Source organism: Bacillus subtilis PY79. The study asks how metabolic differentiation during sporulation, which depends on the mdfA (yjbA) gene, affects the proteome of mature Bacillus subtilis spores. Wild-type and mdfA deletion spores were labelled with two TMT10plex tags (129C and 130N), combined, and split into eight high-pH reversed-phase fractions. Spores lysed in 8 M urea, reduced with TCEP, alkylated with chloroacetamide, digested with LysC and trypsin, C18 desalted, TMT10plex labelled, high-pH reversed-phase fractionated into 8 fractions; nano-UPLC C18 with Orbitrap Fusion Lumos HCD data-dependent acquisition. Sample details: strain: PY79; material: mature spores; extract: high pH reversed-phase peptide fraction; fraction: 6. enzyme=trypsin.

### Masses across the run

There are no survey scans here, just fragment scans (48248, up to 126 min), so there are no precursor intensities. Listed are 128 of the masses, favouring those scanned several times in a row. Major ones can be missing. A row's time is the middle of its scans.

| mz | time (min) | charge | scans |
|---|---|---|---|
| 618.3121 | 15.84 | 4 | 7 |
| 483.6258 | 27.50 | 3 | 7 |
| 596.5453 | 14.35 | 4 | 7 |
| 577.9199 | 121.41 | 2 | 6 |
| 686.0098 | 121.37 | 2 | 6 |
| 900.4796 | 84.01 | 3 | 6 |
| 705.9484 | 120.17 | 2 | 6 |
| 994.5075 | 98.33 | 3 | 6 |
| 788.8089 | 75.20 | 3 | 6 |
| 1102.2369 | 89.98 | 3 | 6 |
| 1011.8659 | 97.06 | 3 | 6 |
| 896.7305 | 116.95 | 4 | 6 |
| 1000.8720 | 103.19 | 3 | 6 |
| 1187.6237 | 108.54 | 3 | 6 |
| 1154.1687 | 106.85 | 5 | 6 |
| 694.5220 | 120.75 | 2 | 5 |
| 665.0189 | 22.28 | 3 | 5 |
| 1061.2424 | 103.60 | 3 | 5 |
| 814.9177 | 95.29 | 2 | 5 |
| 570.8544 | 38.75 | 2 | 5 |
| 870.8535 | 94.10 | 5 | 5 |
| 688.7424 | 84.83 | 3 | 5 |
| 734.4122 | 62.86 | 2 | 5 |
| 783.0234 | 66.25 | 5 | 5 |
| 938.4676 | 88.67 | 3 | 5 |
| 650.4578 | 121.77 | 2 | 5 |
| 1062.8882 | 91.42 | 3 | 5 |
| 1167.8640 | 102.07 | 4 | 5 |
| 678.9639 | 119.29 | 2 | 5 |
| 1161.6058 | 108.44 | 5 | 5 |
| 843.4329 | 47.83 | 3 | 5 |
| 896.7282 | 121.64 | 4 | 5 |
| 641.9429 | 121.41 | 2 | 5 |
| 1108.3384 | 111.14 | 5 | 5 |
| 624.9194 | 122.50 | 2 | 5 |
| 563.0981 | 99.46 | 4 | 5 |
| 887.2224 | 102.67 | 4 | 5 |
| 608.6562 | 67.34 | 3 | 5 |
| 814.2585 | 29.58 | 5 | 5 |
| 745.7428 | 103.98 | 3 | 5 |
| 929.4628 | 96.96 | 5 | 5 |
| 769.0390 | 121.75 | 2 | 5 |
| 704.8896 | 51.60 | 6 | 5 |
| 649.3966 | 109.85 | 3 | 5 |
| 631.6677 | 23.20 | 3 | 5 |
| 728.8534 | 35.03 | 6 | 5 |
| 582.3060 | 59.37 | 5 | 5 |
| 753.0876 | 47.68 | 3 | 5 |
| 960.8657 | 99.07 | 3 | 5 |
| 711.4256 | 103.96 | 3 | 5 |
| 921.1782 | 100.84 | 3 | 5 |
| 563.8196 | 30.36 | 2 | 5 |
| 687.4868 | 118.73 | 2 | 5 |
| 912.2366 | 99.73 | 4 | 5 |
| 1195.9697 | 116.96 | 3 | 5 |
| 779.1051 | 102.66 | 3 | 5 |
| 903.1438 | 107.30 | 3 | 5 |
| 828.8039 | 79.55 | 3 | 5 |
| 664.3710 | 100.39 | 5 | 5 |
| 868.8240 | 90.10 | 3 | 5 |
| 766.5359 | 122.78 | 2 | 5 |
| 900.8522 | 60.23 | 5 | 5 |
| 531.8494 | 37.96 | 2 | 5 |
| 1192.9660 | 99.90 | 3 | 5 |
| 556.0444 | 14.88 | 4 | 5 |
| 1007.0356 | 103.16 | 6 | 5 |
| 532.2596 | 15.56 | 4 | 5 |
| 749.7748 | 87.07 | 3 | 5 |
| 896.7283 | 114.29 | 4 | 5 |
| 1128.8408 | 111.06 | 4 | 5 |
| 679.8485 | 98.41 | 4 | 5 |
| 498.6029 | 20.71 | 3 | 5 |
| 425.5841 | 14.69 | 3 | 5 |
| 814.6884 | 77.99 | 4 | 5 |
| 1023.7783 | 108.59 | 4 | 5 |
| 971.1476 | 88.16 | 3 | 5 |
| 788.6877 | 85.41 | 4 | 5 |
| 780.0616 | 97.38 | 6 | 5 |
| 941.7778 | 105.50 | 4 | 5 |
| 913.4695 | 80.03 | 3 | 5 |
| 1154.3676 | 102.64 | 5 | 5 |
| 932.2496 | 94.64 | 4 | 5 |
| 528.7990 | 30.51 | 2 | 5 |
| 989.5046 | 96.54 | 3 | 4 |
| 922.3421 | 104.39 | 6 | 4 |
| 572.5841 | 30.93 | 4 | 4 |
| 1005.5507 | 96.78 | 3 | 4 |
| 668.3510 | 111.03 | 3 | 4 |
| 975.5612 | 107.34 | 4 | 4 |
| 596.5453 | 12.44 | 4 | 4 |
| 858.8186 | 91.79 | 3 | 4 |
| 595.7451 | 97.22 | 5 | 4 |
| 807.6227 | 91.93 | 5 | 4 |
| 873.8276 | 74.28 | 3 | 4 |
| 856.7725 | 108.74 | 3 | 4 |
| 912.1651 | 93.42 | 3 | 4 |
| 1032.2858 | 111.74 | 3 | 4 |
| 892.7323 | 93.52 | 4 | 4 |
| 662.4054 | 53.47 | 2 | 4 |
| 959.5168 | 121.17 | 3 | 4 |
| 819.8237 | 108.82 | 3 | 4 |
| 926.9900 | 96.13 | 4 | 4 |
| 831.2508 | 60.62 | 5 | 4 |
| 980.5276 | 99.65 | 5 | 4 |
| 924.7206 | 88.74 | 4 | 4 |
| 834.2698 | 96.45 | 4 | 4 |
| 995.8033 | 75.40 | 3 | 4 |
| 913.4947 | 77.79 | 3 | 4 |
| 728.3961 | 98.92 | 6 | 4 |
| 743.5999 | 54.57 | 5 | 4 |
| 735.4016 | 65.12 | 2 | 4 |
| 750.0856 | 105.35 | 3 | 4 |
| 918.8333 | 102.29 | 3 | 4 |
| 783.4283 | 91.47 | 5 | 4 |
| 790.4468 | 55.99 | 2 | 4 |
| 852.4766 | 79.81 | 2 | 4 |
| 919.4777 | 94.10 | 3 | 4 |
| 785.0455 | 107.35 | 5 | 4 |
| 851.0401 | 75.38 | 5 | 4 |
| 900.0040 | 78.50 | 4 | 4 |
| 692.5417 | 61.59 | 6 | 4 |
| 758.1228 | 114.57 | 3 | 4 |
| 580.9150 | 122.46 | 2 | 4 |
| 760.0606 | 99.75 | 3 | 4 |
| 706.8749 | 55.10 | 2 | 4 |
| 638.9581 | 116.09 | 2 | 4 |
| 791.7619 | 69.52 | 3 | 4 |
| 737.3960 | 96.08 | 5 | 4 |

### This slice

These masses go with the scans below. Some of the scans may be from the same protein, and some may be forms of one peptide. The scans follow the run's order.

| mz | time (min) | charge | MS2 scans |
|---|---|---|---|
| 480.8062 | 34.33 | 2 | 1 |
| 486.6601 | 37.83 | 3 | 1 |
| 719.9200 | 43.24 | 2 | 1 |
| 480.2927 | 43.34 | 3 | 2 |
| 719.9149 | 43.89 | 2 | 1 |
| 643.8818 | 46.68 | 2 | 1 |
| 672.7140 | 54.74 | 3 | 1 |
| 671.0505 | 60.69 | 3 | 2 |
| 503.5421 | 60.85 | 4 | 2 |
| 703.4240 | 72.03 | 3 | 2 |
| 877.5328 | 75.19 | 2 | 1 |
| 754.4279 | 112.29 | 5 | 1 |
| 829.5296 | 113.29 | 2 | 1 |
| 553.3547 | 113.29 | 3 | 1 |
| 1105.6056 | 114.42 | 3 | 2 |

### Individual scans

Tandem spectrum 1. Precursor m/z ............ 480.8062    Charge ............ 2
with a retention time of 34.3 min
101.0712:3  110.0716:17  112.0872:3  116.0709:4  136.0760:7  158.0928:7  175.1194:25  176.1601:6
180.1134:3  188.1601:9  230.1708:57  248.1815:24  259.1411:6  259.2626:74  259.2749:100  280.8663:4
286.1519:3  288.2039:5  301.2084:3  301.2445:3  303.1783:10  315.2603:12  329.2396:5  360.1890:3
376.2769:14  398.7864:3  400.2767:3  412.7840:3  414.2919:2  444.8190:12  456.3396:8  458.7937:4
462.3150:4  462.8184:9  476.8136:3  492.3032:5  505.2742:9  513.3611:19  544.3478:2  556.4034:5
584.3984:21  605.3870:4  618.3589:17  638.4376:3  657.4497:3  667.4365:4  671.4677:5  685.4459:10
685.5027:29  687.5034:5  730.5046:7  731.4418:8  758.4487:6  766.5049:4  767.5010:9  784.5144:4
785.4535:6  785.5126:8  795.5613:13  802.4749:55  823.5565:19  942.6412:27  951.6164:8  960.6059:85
Leading candidate: (tmt)-LIGATTR
Match probability: 90%
Fragment assignments: 960.6059 prec, 230.1708 whole tag, 175.1194 y1, 584.3984 b4, 513.3611 b3, 618.3589 y6, 315.2603 a1, 685.4459 b5, 505.2742 y5, 456.3396 b2, 158.0928 y1-17, 259.1411 y2-17, 556.4034 a4, 667.4365 b5-18, 657.4497 a5, 360.1890 y3-17, 112.0872 immonium R-17

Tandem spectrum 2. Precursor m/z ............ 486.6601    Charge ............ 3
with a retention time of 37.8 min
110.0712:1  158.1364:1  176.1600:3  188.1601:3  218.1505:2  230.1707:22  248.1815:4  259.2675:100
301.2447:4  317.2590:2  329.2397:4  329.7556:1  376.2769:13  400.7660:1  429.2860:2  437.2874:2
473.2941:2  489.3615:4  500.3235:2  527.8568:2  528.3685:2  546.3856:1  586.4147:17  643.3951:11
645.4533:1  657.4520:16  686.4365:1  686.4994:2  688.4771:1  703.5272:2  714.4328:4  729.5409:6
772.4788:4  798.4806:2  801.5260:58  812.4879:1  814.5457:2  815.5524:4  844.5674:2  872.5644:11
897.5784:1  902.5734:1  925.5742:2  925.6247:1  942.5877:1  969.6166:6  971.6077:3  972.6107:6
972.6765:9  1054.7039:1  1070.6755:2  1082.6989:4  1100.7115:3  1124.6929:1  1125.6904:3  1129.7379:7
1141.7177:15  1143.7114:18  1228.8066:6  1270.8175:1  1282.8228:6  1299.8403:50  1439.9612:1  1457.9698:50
Leading candidate: (tmt)-VK(tmt)DAPIK(tmt)
Match probability: 99%
Fragment assignments: 801.5260 b3, 1457.9698 prec, 230.1707 whole tag, 586.4147 y3, 657.4520 y4, 376.2769 y1, 872.5644 b4, 1129.7379 y6, 969.6166 b5, 1082.6989 b6, 329.2397 b1, 301.2447 a1, 489.3615 y2, 772.4788 y5, 686.4994 b2, 844.5674 a4, 1054.7039 a6

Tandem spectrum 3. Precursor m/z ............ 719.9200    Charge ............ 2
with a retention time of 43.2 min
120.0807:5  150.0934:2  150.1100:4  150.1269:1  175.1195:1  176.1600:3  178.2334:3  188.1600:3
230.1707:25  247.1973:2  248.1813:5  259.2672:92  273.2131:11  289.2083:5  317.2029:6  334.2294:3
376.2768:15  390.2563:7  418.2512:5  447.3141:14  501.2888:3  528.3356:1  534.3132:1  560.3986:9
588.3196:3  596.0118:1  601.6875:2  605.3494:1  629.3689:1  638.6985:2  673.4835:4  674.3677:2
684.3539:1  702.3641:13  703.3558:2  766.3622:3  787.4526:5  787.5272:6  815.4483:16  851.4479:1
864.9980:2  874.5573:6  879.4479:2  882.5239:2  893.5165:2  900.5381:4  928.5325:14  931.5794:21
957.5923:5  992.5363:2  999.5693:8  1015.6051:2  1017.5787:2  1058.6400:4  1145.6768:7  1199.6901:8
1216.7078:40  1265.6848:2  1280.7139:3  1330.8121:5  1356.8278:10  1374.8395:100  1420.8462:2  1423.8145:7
Leading candidate: (tmt)-STM(ox)SNLLAK(tmt)
Match probability: 99%
Fragment assignments: 230.1707 whole tag, 815.4483 b6-64, 376.2768 y1, 928.5325 b7-64, 447.3141 y2, 702.3641 b5-64, 560.3986 y3, 999.5693 b8-64, 390.2563 a2, 317.2029 b1, 787.5272 y5, 874.5573 y6, 418.2512 b2, 957.5923 y7-64, 289.2083 a1, 673.4835 y4, 1058.6400 y8-64, 501.2888 b3-64, 588.3196 b4-64, 766.3622 b5, 879.4479 b6, 992.5363 b7, 851.4479 a6

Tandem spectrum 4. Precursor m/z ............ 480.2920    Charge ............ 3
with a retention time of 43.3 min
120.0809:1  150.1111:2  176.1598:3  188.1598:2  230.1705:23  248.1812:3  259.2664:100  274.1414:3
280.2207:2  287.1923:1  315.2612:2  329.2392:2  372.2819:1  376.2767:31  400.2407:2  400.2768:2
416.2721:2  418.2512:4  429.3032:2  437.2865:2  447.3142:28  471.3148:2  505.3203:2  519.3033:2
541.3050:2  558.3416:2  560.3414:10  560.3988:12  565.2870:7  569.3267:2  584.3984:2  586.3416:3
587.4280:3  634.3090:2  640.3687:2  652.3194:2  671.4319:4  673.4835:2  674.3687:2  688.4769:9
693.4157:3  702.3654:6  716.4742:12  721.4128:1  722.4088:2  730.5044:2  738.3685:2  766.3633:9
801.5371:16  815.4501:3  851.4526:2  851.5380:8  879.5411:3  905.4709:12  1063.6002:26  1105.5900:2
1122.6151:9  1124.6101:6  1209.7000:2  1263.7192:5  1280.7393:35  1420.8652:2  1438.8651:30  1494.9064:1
Leading candidate: unidentified

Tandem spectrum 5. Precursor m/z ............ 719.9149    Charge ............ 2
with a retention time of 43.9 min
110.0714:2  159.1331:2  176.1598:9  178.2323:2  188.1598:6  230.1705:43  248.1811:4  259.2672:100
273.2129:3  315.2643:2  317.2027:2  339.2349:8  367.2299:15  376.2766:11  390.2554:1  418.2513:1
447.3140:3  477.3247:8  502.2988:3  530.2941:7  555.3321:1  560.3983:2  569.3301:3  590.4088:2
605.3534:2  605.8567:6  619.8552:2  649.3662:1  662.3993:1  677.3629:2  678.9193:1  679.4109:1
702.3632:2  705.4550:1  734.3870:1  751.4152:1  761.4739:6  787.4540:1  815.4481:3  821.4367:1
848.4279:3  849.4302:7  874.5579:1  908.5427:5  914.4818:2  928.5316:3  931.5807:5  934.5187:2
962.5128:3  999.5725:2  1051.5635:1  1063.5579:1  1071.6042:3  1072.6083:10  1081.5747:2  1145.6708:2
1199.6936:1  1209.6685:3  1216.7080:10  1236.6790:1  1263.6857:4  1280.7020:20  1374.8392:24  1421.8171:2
Leading candidate: (tmt)-HYFGNITK(tmt) picked at isotope +1
Match probability: 90%
Fragment assignments: 230.1705 whole tag, 367.2299 b1, 376.2766 y1, 1072.6083 y7 iso1, 339.2349 a1, 477.3247 y2, 849.4302 b5 iso1, 530.2941 b2, 761.4739 y5, 908.5427 y6, 848.4279 b5, 502.2988 a2, 1071.6042 y7, 677.3629 b3, 110.0714 immonium H, 590.4088 y3, 734.3870 b4, 649.3662 a3

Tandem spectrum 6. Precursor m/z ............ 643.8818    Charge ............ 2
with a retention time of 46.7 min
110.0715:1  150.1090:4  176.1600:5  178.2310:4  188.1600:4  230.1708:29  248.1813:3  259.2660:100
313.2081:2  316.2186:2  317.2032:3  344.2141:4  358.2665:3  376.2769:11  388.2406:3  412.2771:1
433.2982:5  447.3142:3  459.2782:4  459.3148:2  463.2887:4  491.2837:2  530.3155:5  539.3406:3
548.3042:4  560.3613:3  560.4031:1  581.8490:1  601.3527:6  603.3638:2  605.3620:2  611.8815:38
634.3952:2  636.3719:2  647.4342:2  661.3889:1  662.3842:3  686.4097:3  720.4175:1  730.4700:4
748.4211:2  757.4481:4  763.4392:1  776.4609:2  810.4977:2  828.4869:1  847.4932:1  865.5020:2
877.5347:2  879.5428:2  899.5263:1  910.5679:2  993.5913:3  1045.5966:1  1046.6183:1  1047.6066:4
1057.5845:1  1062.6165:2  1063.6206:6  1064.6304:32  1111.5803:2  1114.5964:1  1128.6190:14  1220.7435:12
Leading candidate: (tmt)-SAAAAFYK(tmt)
Match probability: 90%
Fragment assignments: 230.1708 whole tag, 376.2769 y1, 601.3527 b5, 530.3155 b4, 757.4481 y4, 459.2782 b3, 358.2665 y1-18, 686.4097 y3, 388.2406 b2, 539.3406 y2, 317.2032 b1, 748.4211 b6, 828.4869 y5, 899.5263 y6

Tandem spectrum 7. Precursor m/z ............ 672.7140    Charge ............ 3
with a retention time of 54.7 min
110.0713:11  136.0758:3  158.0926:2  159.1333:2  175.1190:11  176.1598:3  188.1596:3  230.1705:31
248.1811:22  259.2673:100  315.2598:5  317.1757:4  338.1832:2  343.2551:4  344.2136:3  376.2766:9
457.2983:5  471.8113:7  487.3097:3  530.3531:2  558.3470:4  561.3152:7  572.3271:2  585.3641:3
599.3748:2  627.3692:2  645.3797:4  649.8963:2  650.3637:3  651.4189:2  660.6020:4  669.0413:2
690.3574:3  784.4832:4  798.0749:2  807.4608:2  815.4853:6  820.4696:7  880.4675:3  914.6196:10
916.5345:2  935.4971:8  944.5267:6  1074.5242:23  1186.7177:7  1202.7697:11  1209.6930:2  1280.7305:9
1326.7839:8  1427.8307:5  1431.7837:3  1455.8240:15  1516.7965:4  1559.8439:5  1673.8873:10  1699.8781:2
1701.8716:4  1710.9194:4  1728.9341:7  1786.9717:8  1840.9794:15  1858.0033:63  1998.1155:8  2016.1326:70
Leading candidate: (tmt)-LNQK(tmt)PSAEEWSIR
Match probability: 99%
Fragment assignments: 2016.1326 prec, 230.1705 whole tag, 1074.5242 y9, 1455.8240 b9, 175.1190 y1, 1673.8873 y12, 1326.7839 b8, 1728.9341 b11, 561.3152 y4, 471.8113 b4(2+), 1427.8307 a9, 457.2983 b2, 1559.8439 y11, 315.2598 a1, 1710.9194 b11-18, 343.2551 b1, 1431.7837 y10, 690.3574 y5, 158.0926 y1-17, 599.3748 b7(2+)

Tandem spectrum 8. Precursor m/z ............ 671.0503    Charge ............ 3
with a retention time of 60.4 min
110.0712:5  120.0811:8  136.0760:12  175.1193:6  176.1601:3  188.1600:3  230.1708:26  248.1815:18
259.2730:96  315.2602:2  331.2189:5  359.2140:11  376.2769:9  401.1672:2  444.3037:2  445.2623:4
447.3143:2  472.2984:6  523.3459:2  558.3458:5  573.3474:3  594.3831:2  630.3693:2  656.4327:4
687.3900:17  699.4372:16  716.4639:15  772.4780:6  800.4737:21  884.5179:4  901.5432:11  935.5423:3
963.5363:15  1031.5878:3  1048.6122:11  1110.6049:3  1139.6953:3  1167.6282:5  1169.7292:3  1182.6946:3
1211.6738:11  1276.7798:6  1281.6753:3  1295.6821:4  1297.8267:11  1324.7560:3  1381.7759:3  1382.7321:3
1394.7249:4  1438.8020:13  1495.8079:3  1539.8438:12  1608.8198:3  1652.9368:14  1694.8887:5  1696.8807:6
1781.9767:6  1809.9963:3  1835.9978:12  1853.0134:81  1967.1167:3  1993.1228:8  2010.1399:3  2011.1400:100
Leading candidate: (tmt)-ELTGGLYFGQPSK(tmt)R
Match probability: 99%
Fragment assignments: 2011.1400 prec, 230.1708 whole tag, 800.4737 b6, 687.3900 b5, 699.4372 y4-17, 963.5363 b7, 716.4639 y4, 1652.9368 y13, 1438.8020 y11, 1539.8438 y12, 136.0760 immonium Y, 1048.6122 y7, 1211.6738 y8, 359.2140 b1, 901.5432 y6, 120.0811 immonium F, 772.4780 a6, 175.1193 y1, 472.2984 b2, 331.2189 a1, 1167.6282 b9, 884.5179 y6-17, 1295.6821 b10, 573.3474 b3, 1031.5878 y7-17, 1381.7759 y10, 1324.7560 y9, 935.5423 a7, 1110.6049 b8, 630.3693 b4, 444.3037 a2

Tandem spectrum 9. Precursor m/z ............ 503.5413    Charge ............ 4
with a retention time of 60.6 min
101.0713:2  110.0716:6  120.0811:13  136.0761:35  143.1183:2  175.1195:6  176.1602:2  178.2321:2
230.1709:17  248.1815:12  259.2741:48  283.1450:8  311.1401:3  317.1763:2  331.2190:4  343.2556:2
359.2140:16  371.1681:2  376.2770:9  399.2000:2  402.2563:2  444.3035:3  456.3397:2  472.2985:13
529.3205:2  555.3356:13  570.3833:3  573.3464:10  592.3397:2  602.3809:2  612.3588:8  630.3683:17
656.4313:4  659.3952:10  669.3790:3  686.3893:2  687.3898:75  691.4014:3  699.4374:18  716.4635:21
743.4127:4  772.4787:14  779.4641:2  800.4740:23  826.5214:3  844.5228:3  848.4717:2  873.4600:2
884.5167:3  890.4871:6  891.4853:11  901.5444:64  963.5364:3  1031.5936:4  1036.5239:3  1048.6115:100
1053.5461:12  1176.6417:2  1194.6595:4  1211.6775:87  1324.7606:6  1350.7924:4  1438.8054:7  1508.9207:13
The same neutral mass as scan 8, in a different charge state and at about the same time. Shared peaks include scan 8's b7, y1, y4, y6, y7, y8, y9 and y11.
Leading candidate: (tmt)-ELTGGLYFGQPSK(tmt)R
Match probability: 99%
Fragment assignments: 1048.6115 y7, 1211.6775 y8, 687.3898 b5, 901.5444 y6, 136.0761 immonium Y, 800.4740 b6, 716.4635 y4, 699.4374 y4-17, 230.1709 whole tag, 630.3683 b4, 359.2140 b1, 772.4787 a6, 120.0811 immonium F, 472.2985 b2, 555.3356 b3-18, 573.3464 b3, 659.3952 a5, 283.1450 int. YF-28, 612.3588 b4-18, 1438.8054 y11, 1324.7606 y9, 175.1195 y1, 1031.5936 y7-17, 331.2190 a1, 1194.6595 y8-17, 963.5364 b7, 691.4014 y10(2+), 444.3035 a2, 884.5167 y6-17, 844.5228 y5, 669.3790 b5-18, 311.1401 int. YF, 101.0713 immonium Q, 602.3809 y3-17

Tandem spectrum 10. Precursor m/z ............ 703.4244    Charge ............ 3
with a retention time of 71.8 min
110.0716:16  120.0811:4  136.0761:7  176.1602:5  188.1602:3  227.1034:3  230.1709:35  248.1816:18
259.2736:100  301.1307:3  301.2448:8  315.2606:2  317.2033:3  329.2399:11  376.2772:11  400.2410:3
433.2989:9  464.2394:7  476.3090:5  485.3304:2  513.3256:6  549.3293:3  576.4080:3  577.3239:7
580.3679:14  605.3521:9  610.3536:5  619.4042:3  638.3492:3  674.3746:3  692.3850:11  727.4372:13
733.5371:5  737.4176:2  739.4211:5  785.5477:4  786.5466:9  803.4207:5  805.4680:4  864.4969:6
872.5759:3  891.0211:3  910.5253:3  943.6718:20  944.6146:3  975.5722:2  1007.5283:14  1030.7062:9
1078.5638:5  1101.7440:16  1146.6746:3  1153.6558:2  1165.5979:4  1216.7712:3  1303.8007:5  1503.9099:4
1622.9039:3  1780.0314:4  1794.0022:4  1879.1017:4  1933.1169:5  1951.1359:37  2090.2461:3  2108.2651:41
Leading candidate: (tmt)-VFESLSDASPLK(tmt)K(tmt)
Match probability: 99%
Fragment assignments: 2108.2651 prec, 230.1709 whole tag, 943.6718 y4, 1101.7440 y6, 1007.5283 b7, 329.2399 b1, 376.2772 y1, 692.3850 b4, 605.3521 b3, 1030.7062 y5, 301.2448 a1, 1303.8007 y8, 476.3090 b2, 1078.5638 b8, 733.5371 y2, 1165.5979 b9, 120.0811 immonium F, 1780.0314 y12, 1503.9099 y10, 805.4680 b5, 674.3746 b4-18, 1216.7712 y7

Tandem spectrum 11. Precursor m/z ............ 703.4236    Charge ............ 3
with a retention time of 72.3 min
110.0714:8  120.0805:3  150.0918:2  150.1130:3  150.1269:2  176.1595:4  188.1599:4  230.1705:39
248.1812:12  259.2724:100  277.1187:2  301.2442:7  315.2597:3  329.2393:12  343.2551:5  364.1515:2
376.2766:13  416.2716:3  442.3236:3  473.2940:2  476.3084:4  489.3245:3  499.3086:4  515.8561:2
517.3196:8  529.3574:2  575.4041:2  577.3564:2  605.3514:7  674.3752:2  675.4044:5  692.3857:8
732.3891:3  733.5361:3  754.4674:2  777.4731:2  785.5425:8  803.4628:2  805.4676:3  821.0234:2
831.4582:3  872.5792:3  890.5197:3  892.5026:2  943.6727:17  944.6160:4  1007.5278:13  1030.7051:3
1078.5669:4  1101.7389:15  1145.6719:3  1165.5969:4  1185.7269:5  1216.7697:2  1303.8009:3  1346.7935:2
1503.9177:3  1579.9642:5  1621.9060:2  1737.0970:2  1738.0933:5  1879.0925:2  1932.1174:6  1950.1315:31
Same precursor as scan 10. Shared peaks include that scan's y1, y2, y4, y5, y6, y7, y8 and y10.
Leading candidate: (tmt)-VFESLSDASPLK(tmt)K(tmt)
Match probability: 99%
Fragment assignments: 230.1705 whole tag, 943.6727 y4, 1101.7389 y6, 376.2766 y1, 1007.5278 b7, 329.2393 b1, 692.3857 b4, 301.2442 a1, 605.3514 b3, 1165.5969 b9, 1078.5669 b8, 476.3084 b2, 890.5197 y12(2+), 805.4676 b5, 1303.8009 y8, 1030.7051 y5, 733.5361 y2, 120.0805 immonium F, 1503.9177 y10, 892.5026 b6, 777.4731 a5, 577.3564 a3, 515.8561 y5(2+), 1216.7697 y7, 674.3752 b4-18, 364.1515 int. FES

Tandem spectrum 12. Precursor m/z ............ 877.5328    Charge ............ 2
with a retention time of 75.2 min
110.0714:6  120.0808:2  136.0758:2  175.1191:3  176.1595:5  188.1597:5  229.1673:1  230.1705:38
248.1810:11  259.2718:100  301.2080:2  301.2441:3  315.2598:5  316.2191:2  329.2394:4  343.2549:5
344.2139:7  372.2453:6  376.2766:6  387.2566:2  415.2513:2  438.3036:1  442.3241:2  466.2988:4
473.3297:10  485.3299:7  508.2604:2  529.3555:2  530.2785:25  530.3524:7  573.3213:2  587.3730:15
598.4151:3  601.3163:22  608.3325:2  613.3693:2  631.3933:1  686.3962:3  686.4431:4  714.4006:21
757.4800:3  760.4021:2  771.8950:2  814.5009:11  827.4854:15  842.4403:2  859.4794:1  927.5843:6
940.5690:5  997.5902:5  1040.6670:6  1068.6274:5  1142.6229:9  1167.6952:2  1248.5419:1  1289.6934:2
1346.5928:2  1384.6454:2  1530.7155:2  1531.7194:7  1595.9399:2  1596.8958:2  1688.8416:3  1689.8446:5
Leading candidate: (tmt)-NADAILLGAVGGPK(tmt)
Match probability: 99%
Fragment assignments: 230.1705 whole tag, 530.2785 b3, 601.3163 b4, 714.4006 b5, 587.3730 y4, 827.4854 b6, 814.5009 y7, 473.3297 y2, 344.2139 b1, 530.3524 y3, 376.2766 y1, 1040.6670 y9, 927.5843 y8, 1068.6274 b9, 997.5902 b8, 940.5690 b7, 686.4431 y5, 757.4800 y6, 415.2513 b2, 387.2566 a2, 573.3213 a4, 316.2191 a1, 1167.6952 b10

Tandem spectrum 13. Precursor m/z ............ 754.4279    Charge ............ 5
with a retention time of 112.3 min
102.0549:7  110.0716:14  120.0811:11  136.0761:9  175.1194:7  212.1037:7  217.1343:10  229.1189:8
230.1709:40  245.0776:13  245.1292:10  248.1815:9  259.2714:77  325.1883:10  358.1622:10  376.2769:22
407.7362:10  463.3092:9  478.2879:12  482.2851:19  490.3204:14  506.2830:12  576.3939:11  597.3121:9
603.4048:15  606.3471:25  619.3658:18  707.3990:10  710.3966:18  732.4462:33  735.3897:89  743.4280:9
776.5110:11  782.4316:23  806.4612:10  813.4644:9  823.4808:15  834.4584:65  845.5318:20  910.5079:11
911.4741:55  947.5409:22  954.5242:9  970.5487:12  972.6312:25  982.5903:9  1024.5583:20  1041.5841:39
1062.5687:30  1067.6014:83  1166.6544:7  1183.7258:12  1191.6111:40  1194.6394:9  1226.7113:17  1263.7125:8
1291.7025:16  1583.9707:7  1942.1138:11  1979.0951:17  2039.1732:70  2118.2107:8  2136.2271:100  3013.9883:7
Leading candidate: (tmt)-TFQEVLDEILVNPPTEQK(tmt)PFHIEINK(tmt) picked at isotope +2
Match probability: 95%
Fragment assignments: 2136.2271 y14, 735.3897 b4, 2039.1732 y13, 834.4584 b5, 1191.6111 b8, 230.1709 whole tag, 732.4462 y4, 1062.5687 b7, 606.3471 b3, 376.2769 y1, 947.5409 b6, 845.5318 y5, 1226.7113 y8, 603.4048 y3, 490.3204 y2, 110.0716 immonium H, 245.0776 int. DE, 478.2879 b2, 120.0811 immonium F, 1942.1138 y12, 245.1292 int. PF, 358.1622 int. LDE, 217.1343 int. PF-28, 707.3990 a4, 806.4612 a5, 813.4644 int. PTEQK(tmt), 982.5903 y6, 229.1189 int. EV, 2118.2107 y14-18, 212.1037 int. NP, 1583.9707 y9, 102.0549 immonium E, 1166.6544 y16-17(2+)

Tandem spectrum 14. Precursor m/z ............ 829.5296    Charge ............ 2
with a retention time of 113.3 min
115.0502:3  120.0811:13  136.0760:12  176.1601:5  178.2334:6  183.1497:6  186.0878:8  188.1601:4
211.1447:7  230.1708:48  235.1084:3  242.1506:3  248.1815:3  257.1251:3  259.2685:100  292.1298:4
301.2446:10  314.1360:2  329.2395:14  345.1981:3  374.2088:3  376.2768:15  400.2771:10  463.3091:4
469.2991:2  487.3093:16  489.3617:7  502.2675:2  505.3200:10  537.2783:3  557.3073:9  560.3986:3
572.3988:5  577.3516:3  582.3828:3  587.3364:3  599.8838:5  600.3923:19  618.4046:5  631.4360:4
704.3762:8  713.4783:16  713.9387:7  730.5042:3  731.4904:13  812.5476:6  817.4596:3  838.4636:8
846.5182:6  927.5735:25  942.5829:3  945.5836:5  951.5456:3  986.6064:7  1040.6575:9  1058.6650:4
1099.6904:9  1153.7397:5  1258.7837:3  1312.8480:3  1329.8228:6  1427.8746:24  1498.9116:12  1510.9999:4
Leading candidate: (tmt)-VASLLVDLLK(tmt)E
Match probability: 99%
Fragment assignments: 230.1708 whole tag, 927.5735 b7, 600.3923 b4, 487.3093 b3, 713.4783 b5, 329.2395 b1, 731.4904 y4, 400.2771 b2, 505.3200 y2, 301.2446 a1, 1040.6575 b8, 846.5182 y5, 1329.8228 y10, 812.5476 b6, 618.4046 y3, 945.5836 y6, 572.3988 a4, 1153.7397 b9, 1058.6650 y7, 1510.9999 b10, 582.3828 b4-18, 1258.7837 y9, 469.2991 b3-18

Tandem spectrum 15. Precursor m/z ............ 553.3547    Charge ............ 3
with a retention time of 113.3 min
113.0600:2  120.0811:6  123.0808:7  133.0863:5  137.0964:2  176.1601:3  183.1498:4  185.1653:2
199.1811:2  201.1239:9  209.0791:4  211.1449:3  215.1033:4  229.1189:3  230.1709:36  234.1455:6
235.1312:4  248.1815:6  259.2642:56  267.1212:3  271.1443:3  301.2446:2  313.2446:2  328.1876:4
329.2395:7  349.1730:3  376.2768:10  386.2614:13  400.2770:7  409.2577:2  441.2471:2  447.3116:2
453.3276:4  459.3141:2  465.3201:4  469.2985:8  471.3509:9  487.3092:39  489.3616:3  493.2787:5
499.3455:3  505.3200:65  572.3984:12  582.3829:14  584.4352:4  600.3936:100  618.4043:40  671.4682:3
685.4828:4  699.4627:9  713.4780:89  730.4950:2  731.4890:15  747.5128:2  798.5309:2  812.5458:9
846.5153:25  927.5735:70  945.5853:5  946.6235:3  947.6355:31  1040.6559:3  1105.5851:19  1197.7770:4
The same neutral mass as scan 14, in a different charge state and at about the same time. Shared peaks include scan 14's b6, b7, b8, y2, y3, y4, y5 and y6.
Leading candidate: (tmt)-VASLLVDLLK(tmt)E
Match probability: 99%
Fragment assignments: 600.3936 b4, 713.4780 b5, 927.5735 b7, 505.3200 y2, 618.4043 y3, 487.3092 b3, 230.1709 whole tag, 846.5153 y5, 731.4890 y4, 582.3829 b4-18, 572.3984 a4, 699.4627 int. DLLK(tmt), 471.3509 int. LK(tmt), 201.1239 int. SL, 812.5458 b6, 469.2985 b3-18, 400.2770 b2, 329.2395 b1, 945.5853 y6, 685.4828 a5, 215.1033 int. VD, 328.1876 int. LVD, 584.4352 int. LLK(tmt), 1040.6559 b8, 229.1189 int. DL, 301.2446 a1, 459.3141 a3

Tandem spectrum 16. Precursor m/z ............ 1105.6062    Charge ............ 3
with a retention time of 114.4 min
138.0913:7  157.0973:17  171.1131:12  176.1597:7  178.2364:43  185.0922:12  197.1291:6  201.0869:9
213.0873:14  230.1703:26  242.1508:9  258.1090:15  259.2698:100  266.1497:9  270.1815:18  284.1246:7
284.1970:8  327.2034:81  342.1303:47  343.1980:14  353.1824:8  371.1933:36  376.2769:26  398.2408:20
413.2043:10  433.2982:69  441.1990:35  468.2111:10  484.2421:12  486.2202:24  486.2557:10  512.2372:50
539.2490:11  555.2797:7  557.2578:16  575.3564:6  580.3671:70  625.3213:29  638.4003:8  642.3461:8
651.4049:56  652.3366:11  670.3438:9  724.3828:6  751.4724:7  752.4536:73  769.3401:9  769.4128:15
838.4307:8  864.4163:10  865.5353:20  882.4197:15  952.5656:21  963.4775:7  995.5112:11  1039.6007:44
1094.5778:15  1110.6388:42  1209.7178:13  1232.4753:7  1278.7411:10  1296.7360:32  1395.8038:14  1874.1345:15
Leading candidate: (tmt)-M(ox)SIFNEARLETWNELK(tmt)GLSDEK(tmt) picked at isotope +1
Match probability: 40%
Alternatives: other 60%
Fragment assignments: 376.2769 y1, 230.1703 whole tag, 769.4128 b11(2+), 995.5112 y13-17(2+), 838.4307 b5, 724.3828 b4

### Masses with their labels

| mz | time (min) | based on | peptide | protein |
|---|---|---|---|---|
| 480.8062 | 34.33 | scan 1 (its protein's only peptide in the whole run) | (tmt)-LIGATTR | lon2 (rests on one peptide) |
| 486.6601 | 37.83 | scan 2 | (tmt)-VK(tmt)DAPIK(tmt) | yuaE |
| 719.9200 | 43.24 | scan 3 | (tmt)-STM(ox)SNLLAK(tmt) | tagH |
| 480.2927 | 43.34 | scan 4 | unknown | - |
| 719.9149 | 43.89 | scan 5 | (tmt)-HYFGNITK(tmt) picked at isotope +1 | lplJ |
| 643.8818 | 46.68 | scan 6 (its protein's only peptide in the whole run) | (tmt)-SAAAAFYK(tmt) | mtnE (rests on one peptide) |
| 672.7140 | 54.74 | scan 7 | (tmt)-LNQK(tmt)PSAEEWSIR | yuaE |
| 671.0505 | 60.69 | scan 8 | (tmt)-ELTGGLYFGQPSK(tmt)R | leuB |
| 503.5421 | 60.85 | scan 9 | (tmt)-ELTGGLYFGQPSK(tmt)R | leuB |
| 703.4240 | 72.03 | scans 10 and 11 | (tmt)-VFESLSDASPLK(tmt)K(tmt) | leuB |
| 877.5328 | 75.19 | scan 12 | (tmt)-NADAILLGAVGGPK(tmt) | leuB |
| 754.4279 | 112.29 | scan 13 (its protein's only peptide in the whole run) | (tmt)-TFQEVLDEILVNPPTEQK(tmt)PFHIEINK(tmt) picked at isotope +2 | lon2 (rests on one peptide) |
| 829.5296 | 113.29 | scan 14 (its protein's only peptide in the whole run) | (tmt)-VASLLVDLLK(tmt)E | mgfK (rests on one peptide) |
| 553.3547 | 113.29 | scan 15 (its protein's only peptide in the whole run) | (tmt)-VASLLVDLLK(tmt)E | mgfK (rests on one peptide) |
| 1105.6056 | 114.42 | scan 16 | (tmt)-M(ox)SIFNEARLETWNELK(tmt)GLSDEK(tmt) picked at isotope +1 (only a guess) | yuaE, if the peptide is right |

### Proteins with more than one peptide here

- Scans 1 and 13: 2 peptides of Lon protease 2 (lon2, P42425). These scans cover residues 240-246 and 524-549 of its 552 residues.
- Scans 2 and 7: 2 peptides of Uncharacterized protein YuaE (yuaE, O32078). These scans cover residues 23-35 and 56-62 of its 162 residues. Scan 16 may belong here too.
- Scans 8, 9, 10, 11 and 12: 3 peptides of 3-isopropylmalate dehydrogenase (leuB, P05645). These scans cover residues 65-78, 110-122 and 135-148 of its 365 residues.